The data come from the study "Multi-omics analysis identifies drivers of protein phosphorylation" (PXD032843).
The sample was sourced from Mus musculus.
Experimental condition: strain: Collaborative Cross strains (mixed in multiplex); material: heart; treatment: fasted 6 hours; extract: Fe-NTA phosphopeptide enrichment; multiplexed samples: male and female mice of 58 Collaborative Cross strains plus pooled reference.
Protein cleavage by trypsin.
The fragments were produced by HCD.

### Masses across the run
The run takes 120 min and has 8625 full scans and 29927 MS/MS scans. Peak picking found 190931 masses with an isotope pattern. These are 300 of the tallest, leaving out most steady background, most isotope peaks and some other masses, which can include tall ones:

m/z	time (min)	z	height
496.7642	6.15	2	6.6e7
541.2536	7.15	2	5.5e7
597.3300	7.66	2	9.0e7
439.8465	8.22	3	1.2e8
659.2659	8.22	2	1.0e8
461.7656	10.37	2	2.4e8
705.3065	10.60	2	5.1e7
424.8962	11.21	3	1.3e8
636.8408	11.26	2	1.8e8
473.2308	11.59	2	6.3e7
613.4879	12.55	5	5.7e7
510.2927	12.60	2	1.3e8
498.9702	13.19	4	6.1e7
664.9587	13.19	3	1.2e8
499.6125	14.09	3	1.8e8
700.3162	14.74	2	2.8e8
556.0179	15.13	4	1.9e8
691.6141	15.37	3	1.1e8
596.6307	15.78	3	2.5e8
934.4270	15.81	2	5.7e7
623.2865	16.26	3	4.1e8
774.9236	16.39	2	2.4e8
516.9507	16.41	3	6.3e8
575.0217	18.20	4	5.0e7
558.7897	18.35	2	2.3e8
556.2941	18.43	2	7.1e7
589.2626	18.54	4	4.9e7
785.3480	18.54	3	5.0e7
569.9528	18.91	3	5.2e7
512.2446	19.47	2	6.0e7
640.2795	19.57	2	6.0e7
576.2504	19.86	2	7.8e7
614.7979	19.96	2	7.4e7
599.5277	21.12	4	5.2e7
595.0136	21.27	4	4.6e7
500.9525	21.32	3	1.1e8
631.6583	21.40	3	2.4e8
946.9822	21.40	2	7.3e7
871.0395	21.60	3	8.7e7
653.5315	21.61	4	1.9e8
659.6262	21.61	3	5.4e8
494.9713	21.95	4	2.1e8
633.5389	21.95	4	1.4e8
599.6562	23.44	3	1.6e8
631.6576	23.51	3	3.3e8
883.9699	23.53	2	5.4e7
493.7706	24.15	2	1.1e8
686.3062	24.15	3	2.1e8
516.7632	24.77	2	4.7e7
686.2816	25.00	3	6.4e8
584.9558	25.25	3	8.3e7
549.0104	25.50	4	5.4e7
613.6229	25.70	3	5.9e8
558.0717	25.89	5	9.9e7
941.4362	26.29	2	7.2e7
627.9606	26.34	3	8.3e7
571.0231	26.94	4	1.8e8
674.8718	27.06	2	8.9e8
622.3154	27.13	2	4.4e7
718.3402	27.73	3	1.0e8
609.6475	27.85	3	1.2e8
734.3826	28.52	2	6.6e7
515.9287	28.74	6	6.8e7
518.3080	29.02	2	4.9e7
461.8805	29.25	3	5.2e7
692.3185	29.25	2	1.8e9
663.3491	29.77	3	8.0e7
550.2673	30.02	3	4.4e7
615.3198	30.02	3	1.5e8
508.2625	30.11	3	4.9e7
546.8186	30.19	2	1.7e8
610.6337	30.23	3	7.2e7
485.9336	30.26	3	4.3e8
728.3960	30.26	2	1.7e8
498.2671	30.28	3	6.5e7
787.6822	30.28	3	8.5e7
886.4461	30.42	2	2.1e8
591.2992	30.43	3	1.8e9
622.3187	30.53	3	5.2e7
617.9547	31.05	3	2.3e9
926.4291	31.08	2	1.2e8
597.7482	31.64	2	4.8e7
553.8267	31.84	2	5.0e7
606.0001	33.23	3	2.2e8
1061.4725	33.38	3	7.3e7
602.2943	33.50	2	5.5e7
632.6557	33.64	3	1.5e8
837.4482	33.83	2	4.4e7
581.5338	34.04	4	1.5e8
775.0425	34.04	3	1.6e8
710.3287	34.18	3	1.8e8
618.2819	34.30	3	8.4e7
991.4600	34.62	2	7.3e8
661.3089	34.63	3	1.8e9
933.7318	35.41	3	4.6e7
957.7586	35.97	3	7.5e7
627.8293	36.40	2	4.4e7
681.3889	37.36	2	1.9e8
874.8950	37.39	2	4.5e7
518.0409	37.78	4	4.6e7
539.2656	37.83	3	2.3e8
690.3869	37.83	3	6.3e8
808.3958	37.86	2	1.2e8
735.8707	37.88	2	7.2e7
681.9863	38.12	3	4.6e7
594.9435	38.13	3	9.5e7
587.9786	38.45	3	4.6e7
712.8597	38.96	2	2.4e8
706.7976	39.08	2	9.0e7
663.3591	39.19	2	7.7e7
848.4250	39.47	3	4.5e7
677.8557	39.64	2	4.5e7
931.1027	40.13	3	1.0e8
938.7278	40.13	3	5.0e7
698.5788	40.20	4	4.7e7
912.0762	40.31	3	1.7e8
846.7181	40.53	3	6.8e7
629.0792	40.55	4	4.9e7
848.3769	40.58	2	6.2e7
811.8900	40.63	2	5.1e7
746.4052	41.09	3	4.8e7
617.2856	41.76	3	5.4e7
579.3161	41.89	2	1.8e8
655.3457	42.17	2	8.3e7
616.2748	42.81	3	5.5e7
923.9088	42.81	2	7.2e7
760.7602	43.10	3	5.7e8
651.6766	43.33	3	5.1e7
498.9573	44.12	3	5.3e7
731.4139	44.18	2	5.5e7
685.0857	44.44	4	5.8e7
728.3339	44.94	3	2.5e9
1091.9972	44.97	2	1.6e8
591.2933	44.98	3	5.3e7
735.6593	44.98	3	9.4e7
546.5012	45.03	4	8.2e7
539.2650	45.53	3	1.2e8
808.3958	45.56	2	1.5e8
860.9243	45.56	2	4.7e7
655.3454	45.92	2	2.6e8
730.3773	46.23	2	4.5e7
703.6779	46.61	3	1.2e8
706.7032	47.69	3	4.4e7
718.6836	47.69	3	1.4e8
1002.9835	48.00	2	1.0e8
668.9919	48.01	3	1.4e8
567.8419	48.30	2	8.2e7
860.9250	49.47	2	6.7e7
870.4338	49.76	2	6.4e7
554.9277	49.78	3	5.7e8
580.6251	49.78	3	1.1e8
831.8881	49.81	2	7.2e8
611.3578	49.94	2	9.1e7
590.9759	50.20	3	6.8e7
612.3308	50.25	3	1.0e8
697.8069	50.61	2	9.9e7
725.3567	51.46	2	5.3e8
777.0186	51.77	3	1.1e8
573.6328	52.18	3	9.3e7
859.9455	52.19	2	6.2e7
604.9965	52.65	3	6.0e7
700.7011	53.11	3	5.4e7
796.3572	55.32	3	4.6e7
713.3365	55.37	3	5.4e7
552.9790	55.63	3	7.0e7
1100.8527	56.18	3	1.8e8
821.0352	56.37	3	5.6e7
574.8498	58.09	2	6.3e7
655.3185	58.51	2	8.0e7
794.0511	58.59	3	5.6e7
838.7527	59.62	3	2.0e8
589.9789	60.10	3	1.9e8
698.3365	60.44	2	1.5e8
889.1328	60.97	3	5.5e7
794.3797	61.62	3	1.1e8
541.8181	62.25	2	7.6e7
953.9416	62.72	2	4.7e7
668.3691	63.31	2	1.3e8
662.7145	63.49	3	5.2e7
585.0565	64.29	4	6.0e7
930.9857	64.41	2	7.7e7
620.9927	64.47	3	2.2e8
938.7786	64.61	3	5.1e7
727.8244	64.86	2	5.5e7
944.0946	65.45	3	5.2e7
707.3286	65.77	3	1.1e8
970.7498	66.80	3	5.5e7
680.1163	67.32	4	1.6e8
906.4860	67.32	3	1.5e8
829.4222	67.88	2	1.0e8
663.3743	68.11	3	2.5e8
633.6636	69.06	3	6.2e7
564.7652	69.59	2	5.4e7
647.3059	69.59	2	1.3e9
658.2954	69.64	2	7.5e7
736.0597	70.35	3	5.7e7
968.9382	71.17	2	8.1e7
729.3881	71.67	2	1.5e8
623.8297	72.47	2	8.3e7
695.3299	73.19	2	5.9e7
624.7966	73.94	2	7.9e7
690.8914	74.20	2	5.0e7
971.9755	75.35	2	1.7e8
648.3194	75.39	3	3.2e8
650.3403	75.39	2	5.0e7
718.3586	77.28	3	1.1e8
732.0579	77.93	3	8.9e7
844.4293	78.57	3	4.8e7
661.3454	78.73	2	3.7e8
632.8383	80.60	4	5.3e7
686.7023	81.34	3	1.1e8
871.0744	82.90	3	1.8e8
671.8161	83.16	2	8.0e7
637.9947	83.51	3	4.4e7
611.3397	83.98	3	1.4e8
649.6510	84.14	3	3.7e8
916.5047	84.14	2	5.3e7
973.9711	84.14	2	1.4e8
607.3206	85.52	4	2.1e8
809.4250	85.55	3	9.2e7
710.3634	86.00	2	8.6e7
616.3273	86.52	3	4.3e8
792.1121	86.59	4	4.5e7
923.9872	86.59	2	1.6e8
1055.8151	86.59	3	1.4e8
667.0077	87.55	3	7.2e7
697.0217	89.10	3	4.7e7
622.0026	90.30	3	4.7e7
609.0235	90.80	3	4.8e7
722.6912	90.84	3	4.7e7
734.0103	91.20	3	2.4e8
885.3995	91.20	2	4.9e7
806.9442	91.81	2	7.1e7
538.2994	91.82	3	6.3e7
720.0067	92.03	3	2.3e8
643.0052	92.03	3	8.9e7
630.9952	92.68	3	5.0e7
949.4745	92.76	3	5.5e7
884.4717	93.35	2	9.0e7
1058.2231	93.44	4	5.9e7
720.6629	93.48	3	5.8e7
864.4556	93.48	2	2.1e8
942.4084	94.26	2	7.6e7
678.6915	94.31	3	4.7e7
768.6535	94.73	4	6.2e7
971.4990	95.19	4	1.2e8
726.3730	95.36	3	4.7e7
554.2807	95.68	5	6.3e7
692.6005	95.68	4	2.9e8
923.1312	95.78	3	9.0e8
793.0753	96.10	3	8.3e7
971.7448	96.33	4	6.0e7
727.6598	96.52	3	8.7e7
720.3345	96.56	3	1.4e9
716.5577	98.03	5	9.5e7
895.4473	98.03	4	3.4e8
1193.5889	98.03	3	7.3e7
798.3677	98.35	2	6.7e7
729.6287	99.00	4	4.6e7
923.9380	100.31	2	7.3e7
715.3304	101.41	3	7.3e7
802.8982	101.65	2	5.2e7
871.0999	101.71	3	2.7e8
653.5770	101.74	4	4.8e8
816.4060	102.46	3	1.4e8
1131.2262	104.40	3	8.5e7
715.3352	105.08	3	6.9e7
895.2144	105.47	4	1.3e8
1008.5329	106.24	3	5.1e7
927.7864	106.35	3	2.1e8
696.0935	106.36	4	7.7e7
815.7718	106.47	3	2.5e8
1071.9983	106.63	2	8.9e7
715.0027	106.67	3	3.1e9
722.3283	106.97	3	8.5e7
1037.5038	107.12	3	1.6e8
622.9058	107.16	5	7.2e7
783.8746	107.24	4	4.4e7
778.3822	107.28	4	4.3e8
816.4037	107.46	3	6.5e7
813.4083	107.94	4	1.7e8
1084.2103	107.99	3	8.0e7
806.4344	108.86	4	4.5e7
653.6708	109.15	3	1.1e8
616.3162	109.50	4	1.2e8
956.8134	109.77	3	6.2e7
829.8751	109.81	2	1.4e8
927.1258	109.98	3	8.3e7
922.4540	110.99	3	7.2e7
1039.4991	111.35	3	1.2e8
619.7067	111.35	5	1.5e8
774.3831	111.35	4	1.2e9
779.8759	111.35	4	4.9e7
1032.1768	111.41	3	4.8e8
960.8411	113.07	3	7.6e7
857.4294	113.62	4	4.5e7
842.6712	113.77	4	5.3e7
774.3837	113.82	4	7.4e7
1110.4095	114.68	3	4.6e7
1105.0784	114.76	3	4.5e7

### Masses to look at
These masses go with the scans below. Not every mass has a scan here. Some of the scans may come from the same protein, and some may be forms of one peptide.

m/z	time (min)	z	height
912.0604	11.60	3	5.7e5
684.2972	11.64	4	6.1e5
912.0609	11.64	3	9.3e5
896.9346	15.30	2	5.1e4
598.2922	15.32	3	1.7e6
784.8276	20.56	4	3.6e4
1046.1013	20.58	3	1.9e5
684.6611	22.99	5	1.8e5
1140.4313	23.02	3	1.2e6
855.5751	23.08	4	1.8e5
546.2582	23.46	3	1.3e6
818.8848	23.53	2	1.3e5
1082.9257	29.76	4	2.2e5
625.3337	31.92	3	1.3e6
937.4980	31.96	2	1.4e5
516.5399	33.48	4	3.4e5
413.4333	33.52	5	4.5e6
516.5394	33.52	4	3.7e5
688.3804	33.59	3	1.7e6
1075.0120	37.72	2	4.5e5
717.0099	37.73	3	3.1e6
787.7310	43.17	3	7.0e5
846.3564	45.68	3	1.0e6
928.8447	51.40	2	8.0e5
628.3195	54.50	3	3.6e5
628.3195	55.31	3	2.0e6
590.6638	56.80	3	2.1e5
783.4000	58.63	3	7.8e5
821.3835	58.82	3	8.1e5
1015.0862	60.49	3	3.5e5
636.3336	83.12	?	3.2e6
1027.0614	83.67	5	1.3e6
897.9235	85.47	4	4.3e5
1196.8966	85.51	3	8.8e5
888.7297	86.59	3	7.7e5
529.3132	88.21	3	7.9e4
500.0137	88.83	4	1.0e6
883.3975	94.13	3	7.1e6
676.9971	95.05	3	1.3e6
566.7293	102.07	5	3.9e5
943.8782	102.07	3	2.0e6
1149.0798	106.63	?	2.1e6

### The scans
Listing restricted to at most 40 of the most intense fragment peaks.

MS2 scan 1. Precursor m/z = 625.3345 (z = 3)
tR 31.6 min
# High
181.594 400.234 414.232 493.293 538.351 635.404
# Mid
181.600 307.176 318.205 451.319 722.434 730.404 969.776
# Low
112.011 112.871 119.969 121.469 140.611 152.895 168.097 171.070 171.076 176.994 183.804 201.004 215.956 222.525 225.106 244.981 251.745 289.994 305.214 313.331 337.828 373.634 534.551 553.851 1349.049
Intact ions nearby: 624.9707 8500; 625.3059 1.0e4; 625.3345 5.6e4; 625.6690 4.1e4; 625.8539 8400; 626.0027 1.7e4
Candidate peptides:
1. [TMTpro]-STPAS[Phospho]PVQSPSK[TMTpro]: 99%
Assignments:
451.319  y1+
538.351  y2+
635.404  y3+
318.205  y3++
722.434  y4+
493.293  b2+
730.404  b5-H3PO4+
305.214  intact tag

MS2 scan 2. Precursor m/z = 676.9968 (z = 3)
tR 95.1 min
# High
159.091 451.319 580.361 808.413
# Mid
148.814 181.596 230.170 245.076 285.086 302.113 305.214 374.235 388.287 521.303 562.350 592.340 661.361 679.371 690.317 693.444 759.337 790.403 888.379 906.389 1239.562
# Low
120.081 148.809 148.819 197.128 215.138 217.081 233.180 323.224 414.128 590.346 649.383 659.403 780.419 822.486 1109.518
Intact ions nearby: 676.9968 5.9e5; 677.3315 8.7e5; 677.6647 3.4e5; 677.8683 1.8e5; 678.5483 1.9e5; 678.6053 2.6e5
Candidate peptides:
1. [TMTpro]-S[Phospho]FASEWDEIEK[TMTpro]: 99%
Assignments:
451.319  y1+
580.361  y2+
693.444  y3+
822.486  y4+
690.317  b3+
906.389  b5+
562.350  y2-H2O+
521.303  b2-H3PO4+
592.340  b3-H3PO4+
679.371  b4-H3PO4+
759.337  b4-H2O+
808.413  b5-H3PO4+
888.379  b5-H2O+
1109.518  b7-H3PO4+
217.081  SE internal
245.076  DE internal
302.113  WD internal
120.081  imm(F)
159.091  imm(W)
305.214  intact tag

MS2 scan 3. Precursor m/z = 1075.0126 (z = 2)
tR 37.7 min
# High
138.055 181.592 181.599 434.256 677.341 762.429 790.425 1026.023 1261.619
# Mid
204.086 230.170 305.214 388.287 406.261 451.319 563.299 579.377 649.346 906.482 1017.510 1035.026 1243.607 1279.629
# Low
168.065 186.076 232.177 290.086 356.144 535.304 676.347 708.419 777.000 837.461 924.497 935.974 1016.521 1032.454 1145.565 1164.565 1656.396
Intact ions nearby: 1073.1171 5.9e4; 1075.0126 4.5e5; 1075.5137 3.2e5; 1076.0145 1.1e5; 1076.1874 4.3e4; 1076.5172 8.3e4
Candidate peptides:
1. [TMTpro]-EENLPEES[Phospho]EEQK[TMTpro]: 99%
Assignments:
451.319  y1+
579.377  y2+
708.419  y3+
837.461  y4+
434.256  b1+
563.299  b2+
677.341  b3+
790.425  b4+
1016.521  b6+
1145.565  b7+
906.482  y5-H3PO4+
1164.565  y7-H3PO4+
1261.619  y8-H3PO4+
406.261  a1+
535.304  a2+
649.346  a3+
762.429  a4+
1026.023  prec-H3PO4++
356.144  PEE internal
305.214  intact tag

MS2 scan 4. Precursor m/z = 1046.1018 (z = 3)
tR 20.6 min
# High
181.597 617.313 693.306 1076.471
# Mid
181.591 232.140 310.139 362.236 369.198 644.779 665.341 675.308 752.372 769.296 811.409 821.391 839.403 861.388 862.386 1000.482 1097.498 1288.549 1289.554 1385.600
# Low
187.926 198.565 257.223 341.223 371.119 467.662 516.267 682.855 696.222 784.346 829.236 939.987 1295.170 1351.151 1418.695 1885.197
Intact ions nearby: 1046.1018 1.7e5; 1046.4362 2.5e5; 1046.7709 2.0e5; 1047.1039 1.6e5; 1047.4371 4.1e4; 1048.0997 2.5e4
Candidate peptides:
1. [TMTpro]-GTSDSSSGNVSEGDS[Phospho]PPDSQEDTFHGR: 90%
2. [TMTpro]-GTSDSSSGNVS[Phospho]EGDSPPDSQEDTFHGR: 10%
Assignments for the first candidate:
232.140  y2+
369.198  y3+
516.267  y4+
617.313  y5+
861.388  y7+
1076.471  y9+
1288.549  y11+
644.779  y11++
1385.600  y12+
693.306  y12++
362.236  b1+
665.341  b4+
752.372  b5+
839.403  b6+
1097.498  b9+
821.391  b6-H2O+
811.409  a6+
310.139  PPD internal
862.386  y7+ isotope
1289.554  y11+ isotope

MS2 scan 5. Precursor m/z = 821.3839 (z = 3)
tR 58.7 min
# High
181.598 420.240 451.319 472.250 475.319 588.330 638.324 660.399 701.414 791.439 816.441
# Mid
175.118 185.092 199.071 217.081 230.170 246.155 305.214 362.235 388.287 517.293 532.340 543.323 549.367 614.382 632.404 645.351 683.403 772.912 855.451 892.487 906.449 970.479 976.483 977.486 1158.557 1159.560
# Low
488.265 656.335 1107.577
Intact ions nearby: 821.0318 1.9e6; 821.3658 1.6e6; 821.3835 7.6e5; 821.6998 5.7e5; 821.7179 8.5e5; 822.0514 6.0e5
Candidate peptides:
1. [TMTpro]-GLGQMTTNADTDGDS[Phospho]YK[TMTpro]: 45%
2. [TMTpro]-GLGQMTT[Phospho]NADTDGDSYK[TMTpro]: 25%
3. [TMTpro]-GLGQMTTNADT[Phospho]DGDSYK[TMTpro]: 25%
Assignments for the first candidate:
451.319  y1+
614.382  y2+
362.235  b1+
475.319  b2+
532.340  b3+
660.399  b4+
791.439  b5+
892.487  b6+
1107.577  b8+
683.403  y3-H3PO4+
855.451  y5-H3PO4+
970.479  y6-H3PO4+
632.404  a4+
305.214  intact tag

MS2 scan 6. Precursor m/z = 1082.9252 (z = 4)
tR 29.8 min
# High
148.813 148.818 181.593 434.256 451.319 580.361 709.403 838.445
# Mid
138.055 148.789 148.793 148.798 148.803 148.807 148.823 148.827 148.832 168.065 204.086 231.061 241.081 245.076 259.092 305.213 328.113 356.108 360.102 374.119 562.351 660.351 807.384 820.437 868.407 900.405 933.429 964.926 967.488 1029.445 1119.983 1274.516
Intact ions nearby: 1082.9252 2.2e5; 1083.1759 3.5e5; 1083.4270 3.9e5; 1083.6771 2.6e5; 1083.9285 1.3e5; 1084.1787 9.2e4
Candidate peptides:
1. [TMTpro]-EPEM[Oxidation]PGPREES[Phospho]EEEEEDDEDDDEEDEEEEK[TMTpro]: 90%
Assignments:
451.319  y1+
580.361  y2+
709.403  y3+
838.445  y4+
967.488  y5+
434.256  b1+
660.351  b3+
807.384  b4+
562.351  y2-H2O+
820.437  y4-H2O+
900.405  b13-H3PO4++
964.926  b14-H3PO4++
1029.445  b15-H3PO4++
231.061  DD internal
241.081  EE-H2O internal
245.076  ED internal
259.092  EE internal
356.108  EED-H2O internal
360.102  EDD internal
374.119  EED internal
305.213  intact tag

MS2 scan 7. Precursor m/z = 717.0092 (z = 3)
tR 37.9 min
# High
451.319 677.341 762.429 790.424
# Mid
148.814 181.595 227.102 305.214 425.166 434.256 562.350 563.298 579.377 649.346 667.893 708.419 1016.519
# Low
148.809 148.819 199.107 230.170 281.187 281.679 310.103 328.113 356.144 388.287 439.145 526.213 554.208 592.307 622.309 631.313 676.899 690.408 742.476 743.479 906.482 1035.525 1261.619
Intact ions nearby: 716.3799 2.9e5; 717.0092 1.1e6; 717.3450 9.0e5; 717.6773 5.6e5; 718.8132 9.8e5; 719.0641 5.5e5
Same neutral mass as scan 3, in a different charge state and at about the same time. The peaks in common include that scan's b1+, b2+, b3+, b4+, b6+, y1+, y2+ and y3+.
Candidate peptides:
1. [TMTpro]-EENLPEES[Phospho]EEQK[TMTpro]: 99%
Assignments:
451.319  y1+
579.377  y2+
708.419  y3+
434.256  b1+
563.298  b2+
677.341  b3+
790.424  b4+
1016.519  b6+
562.350  y2-NH3+
281.679  y2-NH3++
690.408  y3-H2O+
906.482  y5-H3PO4+
1035.525  y6-H3PO4+
1261.619  y8-H3PO4+
631.313  y8-H3PO4++
649.346  a3+
762.429  a4+
199.107  PE-CO internal
227.102  PE internal
356.144  PEE internal
305.214  intact tag

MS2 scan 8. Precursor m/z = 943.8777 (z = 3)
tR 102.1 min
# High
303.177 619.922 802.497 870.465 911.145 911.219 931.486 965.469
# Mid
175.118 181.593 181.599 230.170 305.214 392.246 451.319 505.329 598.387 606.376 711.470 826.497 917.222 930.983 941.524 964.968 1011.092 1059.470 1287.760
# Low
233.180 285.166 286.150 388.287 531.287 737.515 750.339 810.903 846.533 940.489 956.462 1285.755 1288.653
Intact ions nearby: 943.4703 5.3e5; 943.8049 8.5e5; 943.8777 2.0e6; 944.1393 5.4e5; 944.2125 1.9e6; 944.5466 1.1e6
Candidate peptides:
1. [TMTpro]-K[TMTpro]K[TMTpro]S[Phospho]PNELVDDLFK[TMTpro]: 99%
Assignments:
451.319  y1+
598.387  y2+
711.470  y3+
826.497  y4+
941.524  y5+
737.515  b1+
619.922  b3-H3PO4++
846.533  b7-H3PO4++
1011.092  b10-H3PO4++
911.219  prec-H3PO4+++
305.214  intact tag

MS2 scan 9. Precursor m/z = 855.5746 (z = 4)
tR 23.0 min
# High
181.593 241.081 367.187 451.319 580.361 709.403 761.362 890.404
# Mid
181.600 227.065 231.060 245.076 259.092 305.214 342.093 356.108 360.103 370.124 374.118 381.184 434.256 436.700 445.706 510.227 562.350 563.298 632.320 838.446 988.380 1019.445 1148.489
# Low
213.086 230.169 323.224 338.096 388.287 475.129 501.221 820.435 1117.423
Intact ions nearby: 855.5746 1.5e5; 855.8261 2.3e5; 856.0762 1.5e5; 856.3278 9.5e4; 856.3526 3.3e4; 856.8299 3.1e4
Against scan 6, this peptide measures about 909.40 Da lighter. The peaks in common include scan 6's b1+, y1+, y2+, y3+ and y4+.
Candidate peptides:
1. [TMTpro]-EES[Phospho]EEEEEDDEDDDEEDEEEEK[TMTpro]: 99%
Assignments:
451.319  y1+
580.361  y2+
709.403  y3+
838.446  y4+
434.256  b1+
563.298  b2+
988.380  b5+
1117.423  b6+
562.350  y2-H2O+
820.435  y4-H2O+
632.320  b3-H3PO4+
761.362  b4-H3PO4+
890.404  b5-H3PO4+
1019.445  b6-H3PO4+
1148.489  b7-H3PO4+
227.065  ED-H2O internal
231.060  DD internal
241.081  EE-H2O internal
245.076  ED internal
259.092  EE internal
342.093  EDD-H2O internal
356.108  EED-H2O internal
360.103  EDD internal
374.118  EED internal
475.129  DDED internal
305.214  intact tag

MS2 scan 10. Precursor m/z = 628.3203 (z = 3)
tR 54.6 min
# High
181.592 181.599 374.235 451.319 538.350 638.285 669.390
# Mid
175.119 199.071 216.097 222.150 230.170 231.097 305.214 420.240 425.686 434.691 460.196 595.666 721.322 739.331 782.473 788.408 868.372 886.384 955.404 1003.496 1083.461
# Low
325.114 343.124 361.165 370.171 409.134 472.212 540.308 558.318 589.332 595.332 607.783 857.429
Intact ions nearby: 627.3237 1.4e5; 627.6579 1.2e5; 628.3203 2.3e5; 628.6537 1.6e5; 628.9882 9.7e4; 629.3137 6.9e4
Candidate peptides:
1. [TMTpro]-S[Phospho]PSTESQLMSK[TMTpro]: 99%
Assignments:
451.319  y1+
538.350  y2+
669.390  y3+
782.473  y4+
472.212  b1+
886.384  b5+
558.318  b3-H3PO4+
638.285  b3-H2O+
739.331  b4-H2O+
788.408  b5-H3PO4+
868.372  b5-H2O+
955.404  b6-H2O+
1003.496  b7-H3PO4+
1083.461  b7-H2O+
216.097  SQ internal
231.097  TE internal
305.214  intact tag

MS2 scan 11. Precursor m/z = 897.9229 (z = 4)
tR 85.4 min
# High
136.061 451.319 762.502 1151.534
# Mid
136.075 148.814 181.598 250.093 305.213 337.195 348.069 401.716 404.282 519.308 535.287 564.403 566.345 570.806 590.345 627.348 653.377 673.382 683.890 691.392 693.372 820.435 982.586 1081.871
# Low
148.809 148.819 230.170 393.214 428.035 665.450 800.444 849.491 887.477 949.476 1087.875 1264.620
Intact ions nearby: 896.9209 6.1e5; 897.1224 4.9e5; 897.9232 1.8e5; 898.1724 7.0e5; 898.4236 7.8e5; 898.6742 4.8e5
Candidate peptides:
1. [TMTpro]-ATNHGVGQAILTSTES[Phospho]LC[Carbamidomethyl]C[Carbamidomethyl]ETSSFSDK[TMTpro]: 20%
2. [TMTpro]-ATNHGVGQAILTS[Phospho]TESLC[Carbamidomethyl]C[Carbamidomethyl]ETSSFSDK[TMTpro]: 20%
3. [TMTpro]-ATNHGVGQAILTSTESLC[Carbamidomethyl]C[Carbamidomethyl]ETS[Phospho]SFSDK[TMTpro]: 20%
4. [TMTpro]-ATNHGVGQAILTSTESLC[Carbamidomethyl]C[Carbamidomethyl]ET[Phospho]SSFSDK[TMTpro]: 10%
Assignments for the first candidate:
451.319  y1+
566.345  y2+
653.377  y3+
800.444  y4+
887.477  y5+
393.214  b5++
535.287  b8++
570.806  b9++
627.348  b10++
683.890  b11++
305.213  intact tag

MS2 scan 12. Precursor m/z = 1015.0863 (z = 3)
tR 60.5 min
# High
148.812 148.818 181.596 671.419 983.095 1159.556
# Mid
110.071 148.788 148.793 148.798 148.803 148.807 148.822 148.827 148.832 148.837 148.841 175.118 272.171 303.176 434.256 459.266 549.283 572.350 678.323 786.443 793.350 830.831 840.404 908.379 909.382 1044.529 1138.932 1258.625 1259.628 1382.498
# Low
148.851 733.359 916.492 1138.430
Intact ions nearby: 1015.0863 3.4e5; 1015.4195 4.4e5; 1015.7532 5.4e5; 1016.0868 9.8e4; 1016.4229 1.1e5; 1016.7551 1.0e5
Candidate peptides:
1. [TMTpro]-EDEDDEDDDVS[Phospho]HVDEEDVLGVQR: 99%
Assignments:
175.118  y1+
303.176  y2+
459.266  y4+
572.350  y5+
671.419  y6+
786.443  y7+
1044.529  y9+
1159.556  y10+
1258.625  y11+
434.256  b1+
549.283  b2+
678.323  b3+
793.350  b4+
908.379  b5+
1382.498  b9+
110.071  imm(H)
909.382  b5+ isotope
1259.628  y11+ isotope

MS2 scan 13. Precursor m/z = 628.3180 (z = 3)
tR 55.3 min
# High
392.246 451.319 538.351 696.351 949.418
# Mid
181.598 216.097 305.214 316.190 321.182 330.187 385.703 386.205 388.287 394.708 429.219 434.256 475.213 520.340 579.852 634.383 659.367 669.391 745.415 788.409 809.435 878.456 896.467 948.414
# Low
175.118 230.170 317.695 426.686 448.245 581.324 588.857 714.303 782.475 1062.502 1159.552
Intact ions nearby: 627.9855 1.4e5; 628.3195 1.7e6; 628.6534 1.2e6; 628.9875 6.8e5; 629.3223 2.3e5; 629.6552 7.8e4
Same precursor as scan 10. A modification may sit on another residue here, which would move the fragments between the two sites. Recurring here: scan 10's y1+, y2+, y3+ and y4+.
Candidate peptides:
1. [TMTpro]-SPS[Phospho]TESQLMSK[TMTpro]: 60%
2. [TMTpro]-SPST[Phospho]ESQLMSK[TMTpro]: 35%
Assignments for the first candidate:
451.319  y1+
538.351  y2+
669.391  y3+
782.475  y4+
392.246  b1+
520.340  y2-H2O+
659.367  b4-H3PO4+
788.409  b5-H3PO4+
305.214  intact tag

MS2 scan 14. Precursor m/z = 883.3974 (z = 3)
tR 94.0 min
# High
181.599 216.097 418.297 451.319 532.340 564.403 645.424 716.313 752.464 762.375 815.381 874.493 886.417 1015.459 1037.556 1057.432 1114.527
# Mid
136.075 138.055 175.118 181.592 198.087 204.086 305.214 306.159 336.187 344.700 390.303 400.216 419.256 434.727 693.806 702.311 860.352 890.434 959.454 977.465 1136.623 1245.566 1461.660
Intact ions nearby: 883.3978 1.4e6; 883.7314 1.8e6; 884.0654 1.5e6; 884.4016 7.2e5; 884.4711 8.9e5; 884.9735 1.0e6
Candidate peptides:
1. [TMTpro]-LC[Carbamidomethyl]S[Phospho]DQSLNTMVEAVGSHEMR: 99%
Assignments:
175.118  y1+
306.159  y2+
716.313  y6+
815.381  y7+
886.417  y8+
1015.459  y9+
1114.527  y10+
1245.566  y11+
418.297  b1+
860.352  b4+
762.375  b4-H3PO4+
890.434  b5-H3PO4+
977.465  b6-H3PO4+
1057.432  b6-H2O+
390.303  a1+
198.087  QS-H2O internal
216.097  QS internal
305.214  intact tag

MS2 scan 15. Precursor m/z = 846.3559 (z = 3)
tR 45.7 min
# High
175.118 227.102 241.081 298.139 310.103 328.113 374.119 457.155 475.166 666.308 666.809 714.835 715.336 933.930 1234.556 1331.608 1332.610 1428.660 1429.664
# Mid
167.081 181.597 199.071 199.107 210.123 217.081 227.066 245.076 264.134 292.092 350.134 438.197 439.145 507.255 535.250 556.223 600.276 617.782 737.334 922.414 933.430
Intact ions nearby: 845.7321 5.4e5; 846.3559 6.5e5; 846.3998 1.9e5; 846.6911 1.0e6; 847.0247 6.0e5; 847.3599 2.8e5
Candidate peptides:
1. [Acetyl]-SEDTVPEAAS[Phospho]PPPSQGQHYFDR: 90%
Assignments:
175.118  y1+
600.276  y4+
737.334  y5+
922.414  y7+
1234.556  y10+
617.782  y10++
1331.608  y11+
666.308  y11++
1428.660  y12+
714.835  y12++
374.119  b3+
475.166  b4+
933.430  y17-H3PO4++
241.081  b2-H2O+
457.155  b4-H2O+
556.223  b5-H2O+
199.071  DT-H2O internal
199.107  PE-CO internal
217.081  DT internal
227.066  ED-H2O internal
227.102  PE internal
245.076  ED internal
298.139  PEA internal
507.255  PPPSQ internal
666.809  y11++ isotope
715.336  y12++ isotope
1332.610  y11+ isotope
1429.664  y12+ isotope

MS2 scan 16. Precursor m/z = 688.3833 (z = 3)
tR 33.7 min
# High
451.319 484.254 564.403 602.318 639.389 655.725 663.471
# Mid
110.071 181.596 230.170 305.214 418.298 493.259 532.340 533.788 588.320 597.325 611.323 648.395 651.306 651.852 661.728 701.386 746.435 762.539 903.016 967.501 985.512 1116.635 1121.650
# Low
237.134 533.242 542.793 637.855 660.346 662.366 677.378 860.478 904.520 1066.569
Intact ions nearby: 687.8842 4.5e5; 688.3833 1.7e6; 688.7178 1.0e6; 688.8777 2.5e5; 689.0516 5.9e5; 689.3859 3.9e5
Candidate peptides:
1. [TMTpro]-RHS[Phospho]GQDVHVVLK[TMTpro]: 99%
Assignments:
451.319  y1+
564.403  y2+
663.471  y3+
762.539  y4+
533.242  b6++
651.306  b8++
967.501  b6-H3PO4+
484.254  b6-H3PO4++
1066.569  b7-H3PO4+
533.788  b7-H3PO4++
602.318  b8-H3PO4++
651.852  b9-H3PO4++
701.386  b10-H3PO4++
655.725  prec-H3PO4+++
237.134  VH internal
110.071  imm(H)
305.214  intact tag

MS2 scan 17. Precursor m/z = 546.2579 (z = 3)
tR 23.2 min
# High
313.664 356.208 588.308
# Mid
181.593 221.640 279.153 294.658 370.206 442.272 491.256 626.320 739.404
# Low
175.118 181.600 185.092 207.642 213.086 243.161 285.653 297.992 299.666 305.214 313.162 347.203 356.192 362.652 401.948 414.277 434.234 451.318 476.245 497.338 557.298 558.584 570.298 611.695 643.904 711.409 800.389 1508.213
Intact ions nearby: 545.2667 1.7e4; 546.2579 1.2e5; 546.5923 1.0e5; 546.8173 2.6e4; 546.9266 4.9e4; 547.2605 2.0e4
Candidate peptides:
1. [TMTpro]-HDS[Phospho]LPDPGTASR: 99%
Assignments:
175.118  y1+
434.234  y4+
491.256  y5+
588.308  y6+
294.658  y6++
800.389  y8+
442.272  b1+
221.640  b1++
557.298  b2+
279.153  b2++
362.652  b3++
570.298  y6-H2O+
285.653  y6-H2O++
626.320  b3-H3PO4+
313.664  b3-H3PO4++
739.404  b4-H3PO4+
370.206  b4-H3PO4++
476.245  b6-H3PO4++
414.277  a1+
185.092  PD-CO internal
213.086  PD internal
305.214  intact tag

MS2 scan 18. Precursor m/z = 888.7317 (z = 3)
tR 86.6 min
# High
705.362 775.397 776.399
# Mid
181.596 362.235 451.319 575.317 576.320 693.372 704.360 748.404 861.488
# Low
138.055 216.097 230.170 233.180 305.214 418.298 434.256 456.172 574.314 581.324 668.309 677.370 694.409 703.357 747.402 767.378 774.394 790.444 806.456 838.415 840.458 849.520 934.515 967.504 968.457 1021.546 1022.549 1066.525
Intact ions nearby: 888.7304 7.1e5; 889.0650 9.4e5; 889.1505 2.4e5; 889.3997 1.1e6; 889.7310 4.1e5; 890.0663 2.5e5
Candidate peptides:
1. [TMTpro]-LC[Carbamidomethyl]SDQSLNTMVEAVGS[Phospho]HEM[Oxidation]R: 20%
2. [TMTpro]-LC[Carbamidomethyl]S[Phospho]DQSLNTM[Oxidation]VEAVGSHEMR: 20%
3. [TMTpro]-LC[Carbamidomethyl]S[Phospho]DQSLNTMVEAVGSHEM[Oxidation]R: 15%
4. [TMTpro]-SPSES[Phospho]MEPLDSDYFEDK[TMTpro]: 10%
Assignments for the first candidate:
456.172  y7++
418.298  b1+
305.214  intact tag

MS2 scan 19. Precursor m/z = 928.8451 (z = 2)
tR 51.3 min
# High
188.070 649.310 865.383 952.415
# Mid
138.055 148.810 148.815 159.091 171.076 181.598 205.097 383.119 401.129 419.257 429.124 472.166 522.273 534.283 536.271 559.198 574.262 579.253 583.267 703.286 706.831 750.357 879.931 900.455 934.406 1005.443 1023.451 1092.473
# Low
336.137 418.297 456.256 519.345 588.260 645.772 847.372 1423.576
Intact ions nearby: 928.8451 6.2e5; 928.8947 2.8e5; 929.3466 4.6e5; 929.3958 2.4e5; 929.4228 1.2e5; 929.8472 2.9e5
Candidate peptides:
1. [TMTpro]-NDDTDSAS[Phospho]TDDMW: 75%
2. [TMTpro]-NDDTDSAST[Phospho]DDMW: 20%
Assignments for the first candidate:
205.097  y1+
336.137  y2+
419.257  b1+
534.283  b2+
649.310  b3+
750.357  b4+
865.383  b5+
952.415  b6+
1023.451  b7+
847.372  b5-H2O+
934.406  b6-H2O+
1005.443  b7-H2O+
1092.473  b8-H3PO4+
1423.576  b11-H3PO4+
159.091  imm(W)

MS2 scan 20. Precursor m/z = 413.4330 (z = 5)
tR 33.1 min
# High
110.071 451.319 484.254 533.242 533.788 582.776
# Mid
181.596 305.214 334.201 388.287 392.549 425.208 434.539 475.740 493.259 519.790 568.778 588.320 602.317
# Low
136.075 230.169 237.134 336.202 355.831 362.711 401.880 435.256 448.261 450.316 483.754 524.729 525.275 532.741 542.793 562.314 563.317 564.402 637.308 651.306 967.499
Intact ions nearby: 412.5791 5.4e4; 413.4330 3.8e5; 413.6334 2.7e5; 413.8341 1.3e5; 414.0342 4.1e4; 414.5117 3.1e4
The same neutral mass as scan 16, at another charge. The peaks in common include scan 16's b6++, b8++, y1+ and y2+.
Candidate peptides:
1. [TMTpro]-RHS[Phospho]GQDVHVVLK[TMTpro]: 99%
Assignments:
451.319  y1+
564.402  y2+
533.242  b6++
355.831  b6+++
582.776  b7++
651.306  b8++
434.539  b8+++
334.201  b3-H3PO4++
362.711  b4-H3PO4++
967.499  b6-H3PO4+
484.254  b6-H3PO4++
524.729  b6-NH3++
533.788  b7-H3PO4++
602.317  b8-H3PO4++
237.134  VH internal
336.202  VHV internal
110.071  imm(H)
305.214  intact tag

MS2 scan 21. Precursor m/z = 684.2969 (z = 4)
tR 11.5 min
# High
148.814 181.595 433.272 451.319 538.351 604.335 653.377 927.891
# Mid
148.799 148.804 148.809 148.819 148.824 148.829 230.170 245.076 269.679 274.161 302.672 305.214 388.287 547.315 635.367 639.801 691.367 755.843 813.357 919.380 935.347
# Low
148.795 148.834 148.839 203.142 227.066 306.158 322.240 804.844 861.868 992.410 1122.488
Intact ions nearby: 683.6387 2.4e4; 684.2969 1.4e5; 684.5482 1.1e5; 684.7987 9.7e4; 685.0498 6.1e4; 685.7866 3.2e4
Candidate peptides:
1. [TMTpro]-QNGSNDSDRYS[Phospho]DNDEDSK[TMTpro]: 95%
Assignments:
451.319  y1+
538.351  y2+
269.679  y2++
653.377  y3+
433.272  b1+
547.315  b2+
604.335  b3+
691.367  b4+
1122.488  b8+
639.801  b9++
635.367  y3-H2O+
755.843  b11-H3PO4++
813.357  b12-H3PO4++
927.891  b14-H3PO4++
992.410  b15-H3PO4++
227.066  DE-H2O internal
245.076  DE internal
305.214  intact tag

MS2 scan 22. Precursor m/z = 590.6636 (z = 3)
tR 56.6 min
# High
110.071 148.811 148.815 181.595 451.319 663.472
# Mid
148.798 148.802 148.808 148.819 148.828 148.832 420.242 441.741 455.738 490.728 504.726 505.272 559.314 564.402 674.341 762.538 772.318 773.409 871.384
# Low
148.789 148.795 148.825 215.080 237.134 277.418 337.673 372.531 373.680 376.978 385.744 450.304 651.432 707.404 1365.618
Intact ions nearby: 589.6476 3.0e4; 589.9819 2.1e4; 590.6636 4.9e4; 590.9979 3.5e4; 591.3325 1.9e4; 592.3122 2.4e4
Relative to scan 16, this peptide measures about 293.16 Da lighter. Shared peaks include scan 16's y1+, y2+, y3+ and y4+. Moved by the same mass, divided by the ion's charge: that scan's b8++ to 504.726 (b6++ here).
Candidate peptides:
1. [TMTpro]-S[Phospho]GQDVHVVLK[TMTpro]: 99%
Assignments:
451.319  y1+
564.402  y2+
663.472  y3+
762.538  y4+
450.304  y5++
772.318  b4+
871.384  b5+
504.726  b6++
559.314  b3-H3PO4+
674.341  b4-H3PO4+
773.409  b5-H3PO4+
455.738  b6-H3PO4++
505.272  b7-H3PO4++
237.134  VH internal
110.071  imm(H)

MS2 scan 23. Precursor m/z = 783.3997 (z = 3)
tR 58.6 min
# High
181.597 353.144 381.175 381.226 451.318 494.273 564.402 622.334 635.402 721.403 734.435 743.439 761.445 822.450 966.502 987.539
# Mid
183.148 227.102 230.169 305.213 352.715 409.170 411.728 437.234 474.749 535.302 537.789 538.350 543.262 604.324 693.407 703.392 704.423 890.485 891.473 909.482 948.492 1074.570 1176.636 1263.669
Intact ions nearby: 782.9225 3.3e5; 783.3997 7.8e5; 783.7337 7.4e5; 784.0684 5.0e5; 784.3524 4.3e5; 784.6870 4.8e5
Candidate peptides:
1. [TMTpro]-TESVTSGPLSPEGS[Phospho]PSK[TMTpro]: 99%
Assignments:
451.318  y1+
538.350  y2+
635.402  y3+
543.262  y7++
535.302  b2+
622.334  b3+
721.403  b4+
822.450  b5+
909.482  b6+
966.502  b7+
1176.636  b9+
1263.669  b10+
704.423  y4-H3PO4+
352.715  y4-H3PO4++
761.445  y5-H3PO4+
381.226  y5-H3PO4++
890.485  y6-H3PO4+
987.539  y7-H3PO4+
494.273  y7-H3PO4++
1074.570  y8-H3PO4+
537.789  y8-H3PO4++
604.324  b3-H2O+
703.392  b4-H2O+
891.473  b6-H2O+
948.492  b7-H2O+
693.407  a4+
227.102  PE internal
305.213  intact tag

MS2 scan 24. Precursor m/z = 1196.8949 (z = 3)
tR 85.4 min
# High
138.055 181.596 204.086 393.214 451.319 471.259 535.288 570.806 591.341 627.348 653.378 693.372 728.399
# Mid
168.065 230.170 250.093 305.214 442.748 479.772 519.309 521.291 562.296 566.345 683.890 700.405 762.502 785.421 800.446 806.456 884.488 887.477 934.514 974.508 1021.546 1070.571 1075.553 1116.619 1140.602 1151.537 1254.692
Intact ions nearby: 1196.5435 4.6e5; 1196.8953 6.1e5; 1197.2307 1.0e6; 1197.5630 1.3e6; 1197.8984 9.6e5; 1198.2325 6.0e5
Candidate peptides:
1. [TMTpro]-ATNHGVGQAILTSTES[Phospho]LC[Carbamidomethyl]C[Carbamidomethyl]ETSSFSDK[TMTpro]: 35%
2. [TMTpro]-ATNHGVGQAILTS[Phospho]TESLC[Carbamidomethyl]C[Carbamidomethyl]ETSSFSDK[TMTpro]: 30%
3. [TMTpro]-ATNHGVGQAILT[Phospho]STESLC[Carbamidomethyl]C[Carbamidomethyl]ETSSFSDK[TMTpro]: 15%
4. [TMTpro]-ATNHGVGQAILTST[Phospho]ESLC[Carbamidomethyl]C[Carbamidomethyl]ETSSFSDK[TMTpro]: 15%
Assignments for the first candidate:
451.319  y1+
566.345  y2+
653.378  y3+
800.446  y4+
887.477  y5+
974.508  y6+
1075.553  y7+
591.341  b3+
728.399  b4+
785.421  b5+
393.214  b5++
884.488  b6+
442.748  b6++
471.259  b7++
535.288  b8++
1140.602  b9+
570.806  b9++
627.348  b10++
683.890  b11++
562.296  b9-NH3++
700.405  a4+
305.214  intact tag

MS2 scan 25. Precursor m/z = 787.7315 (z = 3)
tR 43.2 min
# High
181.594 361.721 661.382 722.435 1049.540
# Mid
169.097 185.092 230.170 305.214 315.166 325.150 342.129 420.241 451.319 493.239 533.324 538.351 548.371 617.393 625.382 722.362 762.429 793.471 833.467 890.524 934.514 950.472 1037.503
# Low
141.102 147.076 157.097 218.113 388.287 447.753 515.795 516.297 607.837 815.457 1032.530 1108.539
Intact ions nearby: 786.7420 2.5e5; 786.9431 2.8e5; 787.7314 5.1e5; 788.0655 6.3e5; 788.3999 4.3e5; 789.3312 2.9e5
Candidate peptides:
1. [TMTpro]-DLQTATDPSGT[Phospho]PAPSSK[TMTpro]: 90%
2. [TMTpro]-DLQTATDPS[Phospho]GTPAPSSK[TMTpro]: 10%
Assignments for the first candidate:
451.319  y1+
538.351  y2+
625.382  y3+
722.435  y4+
361.721  y4++
793.471  y5+
890.524  y6+
420.241  b1+
533.324  b2+
661.382  b3+
762.429  b4+
833.467  b5+
934.514  b6+
1049.540  b7+
515.795  y8-H3PO4++
607.837  y10-H3PO4++
815.457  b5-H2O+
141.102  PA-CO internal
157.097  PS-CO internal
169.097  PA internal
185.092  PS internal
305.214  intact tag
516.297  y8-H3PO4++ isotope

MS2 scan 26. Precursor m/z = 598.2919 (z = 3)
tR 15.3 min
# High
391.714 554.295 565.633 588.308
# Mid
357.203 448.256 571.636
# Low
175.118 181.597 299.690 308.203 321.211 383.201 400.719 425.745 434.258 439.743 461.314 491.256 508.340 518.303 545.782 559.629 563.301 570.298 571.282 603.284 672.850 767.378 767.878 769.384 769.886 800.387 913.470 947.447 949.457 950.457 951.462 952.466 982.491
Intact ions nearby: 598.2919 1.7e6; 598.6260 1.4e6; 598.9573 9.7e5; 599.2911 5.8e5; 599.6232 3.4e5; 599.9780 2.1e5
Compared with scan 17, the neutral mass is about 156.10 Da heavier. Recurring here: that scan's y1+, y5+, y6+ and y8+. Moved by the same mass, divided by the ion's charge: that scan's b1++ to 299.690 (b2++ here), b2++ to 357.203 (b3++ here).
Candidate peptides:
1. [TMTpro]-RHDS[Phospho]LPDPGTASR: 99%
Assignments:
175.118  y1+
491.256  y5+
588.308  y6+
800.387  y8+
913.470  y9+
461.314  b1+
299.690  b2++
357.203  b3++
603.284  b7++
570.298  y6-H2O+
571.282  y6-NH3+
982.491  y10-H3PO4+
391.714  b4-H3PO4++
448.256  b5-H3PO4++
554.295  b7-H3PO4++
565.633  prec-H3PO4+++

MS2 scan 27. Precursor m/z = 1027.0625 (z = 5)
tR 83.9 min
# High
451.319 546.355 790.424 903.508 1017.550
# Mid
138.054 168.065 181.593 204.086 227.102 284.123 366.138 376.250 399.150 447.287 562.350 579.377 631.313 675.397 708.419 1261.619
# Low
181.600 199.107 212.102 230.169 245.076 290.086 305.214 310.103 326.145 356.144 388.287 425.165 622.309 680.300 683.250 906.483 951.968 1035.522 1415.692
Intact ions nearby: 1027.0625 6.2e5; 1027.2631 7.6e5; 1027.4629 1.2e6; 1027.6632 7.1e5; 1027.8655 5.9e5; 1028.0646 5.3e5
Relative to scan 3, the neutral mass is about 2982.27 Da heavier. Recurring here: that scan's y1+, y2+ and y3+.
Candidate peptides:
1. [TMTpro]-AAVEDINPADDPNNQGEDEFEEAEQVREENLPEES[Phospho]EEQK[TMTpro]: 90%
Assignments:
451.319  y1+
579.377  y2+
708.419  y3+
680.300  y8++
376.250  b1+
447.287  b2+
546.355  b3+
675.397  b4+
790.424  b5+
903.508  b6+
1017.550  b7+
1415.692  b11+
562.350  y2-NH3+
906.483  y5-H3PO4+
1035.522  y6-H3PO4+
1261.619  y8-H3PO4+
631.313  y8-H3PO4++
951.968  y13-H3PO4++
199.107  PE-CO internal
212.102  NP internal
227.102  PE internal
245.076  ED internal
284.123  PAD internal
326.145  PNN internal
356.144  PEE internal
399.150  PADD internal
305.214  intact tag

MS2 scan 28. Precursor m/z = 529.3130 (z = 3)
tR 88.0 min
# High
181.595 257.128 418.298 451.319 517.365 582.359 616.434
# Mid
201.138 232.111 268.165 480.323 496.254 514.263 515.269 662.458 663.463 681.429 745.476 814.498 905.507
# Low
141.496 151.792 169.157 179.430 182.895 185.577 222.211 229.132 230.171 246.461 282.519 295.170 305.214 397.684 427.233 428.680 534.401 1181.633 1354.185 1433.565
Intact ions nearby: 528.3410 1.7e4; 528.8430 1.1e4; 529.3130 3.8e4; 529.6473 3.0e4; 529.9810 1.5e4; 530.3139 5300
Candidate peptides:
1. [TMTpro]-LVVEC[Carbamidomethyl]VMK[TMTpro]: 99%
Assignments:
451.319  y1+
582.359  y2+
681.429  y3+
418.298  b1+
517.365  b2+
616.434  b3+
745.476  b4+
905.507  b5+
305.214  intact tag

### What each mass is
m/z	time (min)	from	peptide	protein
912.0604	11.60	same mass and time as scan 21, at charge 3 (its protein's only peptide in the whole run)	[TMTpro]-QNGSNDSDRYS[Phospho]DNDEDSK[TMTpro]	Tmpo (rests on one peptide)
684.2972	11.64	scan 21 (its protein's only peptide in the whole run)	[TMTpro]-QNGSNDSDRYS[Phospho]DNDEDSK[TMTpro]	Tmpo (rests on one peptide)
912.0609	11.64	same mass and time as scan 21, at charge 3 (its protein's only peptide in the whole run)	[TMTpro]-QNGSNDSDRYS[Phospho]DNDEDSK[TMTpro]	Tmpo (rests on one peptide)
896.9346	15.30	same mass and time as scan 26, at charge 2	[TMTpro]-RHDS[Phospho]LPDPGTASR	Anks1a
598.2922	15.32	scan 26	[TMTpro]-RHDS[Phospho]LPDPGTASR	Anks1a
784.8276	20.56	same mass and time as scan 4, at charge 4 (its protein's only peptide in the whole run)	[TMTpro]-GTSDSSSGNVSEGDS[Phospho]PPDSQEDTFHGR (site uncertain)	Phf10 (rests on one peptide)
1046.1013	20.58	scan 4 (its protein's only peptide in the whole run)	[TMTpro]-GTSDSSSGNVSEGDS[Phospho]PPDSQEDTFHGR (site uncertain)	Phf10 (rests on one peptide)
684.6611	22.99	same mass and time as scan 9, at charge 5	[TMTpro]-EES[Phospho]EEEEEDDEDDDEEDEEEEK[TMTpro]	Dek
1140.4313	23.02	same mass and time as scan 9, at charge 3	[TMTpro]-EES[Phospho]EEEEEDDEDDDEEDEEEEK[TMTpro]	Dek
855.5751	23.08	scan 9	[TMTpro]-EES[Phospho]EEEEEDDEDDDEEDEEEEK[TMTpro]	Dek
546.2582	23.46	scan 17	[TMTpro]-HDS[Phospho]LPDPGTASR	Anks1a
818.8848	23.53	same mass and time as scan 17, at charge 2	[TMTpro]-HDS[Phospho]LPDPGTASR	Anks1a
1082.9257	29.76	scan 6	[TMTpro]-EPEM[Oxidation]PGPREES[Phospho]EEEEEDDEDDDEEDEEEEK[TMTpro]	Dek
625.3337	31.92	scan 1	[TMTpro]-STPAS[Phospho]PVQSPSK[TMTpro]	Add2
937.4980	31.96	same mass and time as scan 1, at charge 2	[TMTpro]-STPAS[Phospho]PVQSPSK[TMTpro]	Add2
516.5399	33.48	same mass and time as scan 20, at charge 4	[TMTpro]-RHS[Phospho]GQDVHVVLK[TMTpro]	Nsfl1c
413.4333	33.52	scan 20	[TMTpro]-RHS[Phospho]GQDVHVVLK[TMTpro]	Nsfl1c
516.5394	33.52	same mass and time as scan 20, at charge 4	[TMTpro]-RHS[Phospho]GQDVHVVLK[TMTpro]	Nsfl1c
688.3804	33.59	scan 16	[TMTpro]-RHS[Phospho]GQDVHVVLK[TMTpro]	Nsfl1c
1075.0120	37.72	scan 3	[TMTpro]-EENLPEES[Phospho]EEQK[TMTpro]	Golim4
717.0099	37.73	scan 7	[TMTpro]-EENLPEES[Phospho]EEQK[TMTpro]	Golim4
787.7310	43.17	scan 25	[TMTpro]-DLQTATDPSGT[Phospho]PAPSSK[TMTpro] (site uncertain)	Plin4
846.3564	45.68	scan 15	[Acetyl]-SEDTVPEAAS[Phospho]PPPSQGQHYFDR	Add2
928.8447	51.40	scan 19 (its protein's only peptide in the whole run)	[TMTpro]-NDDTDSAS[Phospho]TDDMW (site uncertain)	Ppm1a (rests on one peptide)
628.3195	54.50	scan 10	[TMTpro]-S[Phospho]PSTESQLMSK[TMTpro]	Add2
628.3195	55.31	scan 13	[TMTpro]-SPS[Phospho]TESQLMSK[TMTpro] (site uncertain)	Add2
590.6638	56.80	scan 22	[TMTpro]-S[Phospho]GQDVHVVLK[TMTpro]	Nsfl1c
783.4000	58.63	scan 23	[TMTpro]-TESVTSGPLSPEGS[Phospho]PSK[TMTpro]	Add2
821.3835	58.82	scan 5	[TMTpro]-GLGQMTTNADTDGDS[Phospho]YK[TMTpro] (site uncertain)	Add2
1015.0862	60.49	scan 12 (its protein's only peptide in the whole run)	[TMTpro]-EDEDDEDDDVS[Phospho]HVDEEDVLGVQR	Pex14 (rests on one peptide)
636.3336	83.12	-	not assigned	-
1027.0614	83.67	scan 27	[TMTpro]-AAVEDINPADDPNNQGEDEFEEAEQVREENLPEES[Phospho]EEQK[TMTpro]	Golim4
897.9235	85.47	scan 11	[TMTpro]-ATNHGVGQAILTSTES[Phospho]LC[Carbamidomethyl]C[Carbamidomethyl]ETSSFSDK[TMTpro] (only a guess)	Plin4, if the peptide is right
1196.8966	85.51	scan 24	[TMTpro]-ATNHGVGQAILTSTES[Phospho]LC[Carbamidomethyl]C[Carbamidomethyl]ETSSFSDK[TMTpro] (site uncertain)	Plin4
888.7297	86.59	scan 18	[TMTpro]-LC[Carbamidomethyl]SDQSLNTMVEAVGS[Phospho]HEM[Oxidation]R (only a guess)	Plin4, if the peptide is right
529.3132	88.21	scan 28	[TMTpro]-LVVEC[Carbamidomethyl]VMK[TMTpro]	Fabp4
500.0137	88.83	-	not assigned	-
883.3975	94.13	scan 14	[TMTpro]-LC[Carbamidomethyl]S[Phospho]DQSLNTMVEAVGSHEMR	Plin4
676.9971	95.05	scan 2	[TMTpro]-S[Phospho]FASEWDEIEK[TMTpro]	Anks1a
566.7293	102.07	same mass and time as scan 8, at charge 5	[TMTpro]-K[TMTpro]K[TMTpro]S[Phospho]PNELVDDLFK[TMTpro]	Nsfl1c
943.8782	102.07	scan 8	[TMTpro]-K[TMTpro]K[TMTpro]S[Phospho]PNELVDDLFK[TMTpro]	Nsfl1c
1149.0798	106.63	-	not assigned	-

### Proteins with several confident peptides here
- Scans 1, 5, 10, 13, 15 and 23: 5 peptides of Beta-adducin (Add2, Q9QYB8). These scans cover residues 2-23, 530-540, 598-609, 664-680 and 683-699 of its 725 residues.
- Scans 2, 17 and 26: 3 peptides of Ankyrin repeat and SAM domain-containing protein 1A (Anks1a, P59672). These scans cover residues 679-689 and 900-912 of its 1150 residues.
- Scans 3, 7 and 27: 2 peptides of Golgi integral membrane protein 4 (Golim4, Q8BXA1). These scans cover residues 506-544 of its 655 residues.
- Scans 6 and 9: 2 peptides of Protein DEK (Dek, Q7TNV0). These scans cover residues 23-52 of its 380 residues.
- Scans 8, 16, 20 and 22: 3 peptides of NSFL1 cofactor p47 (Nsfl1c, Q9CZ44). These scans cover residues 112-124 and 174-185 of its 370 residues.
- Scans 14, 24 and 25: 3 peptides of Perilipin-4 (Plin4, O88492). These scans cover residues 47-63, 1114-1140 and 1279-1298 of its 1403 residues. Scans 11 and 18 may belong here too.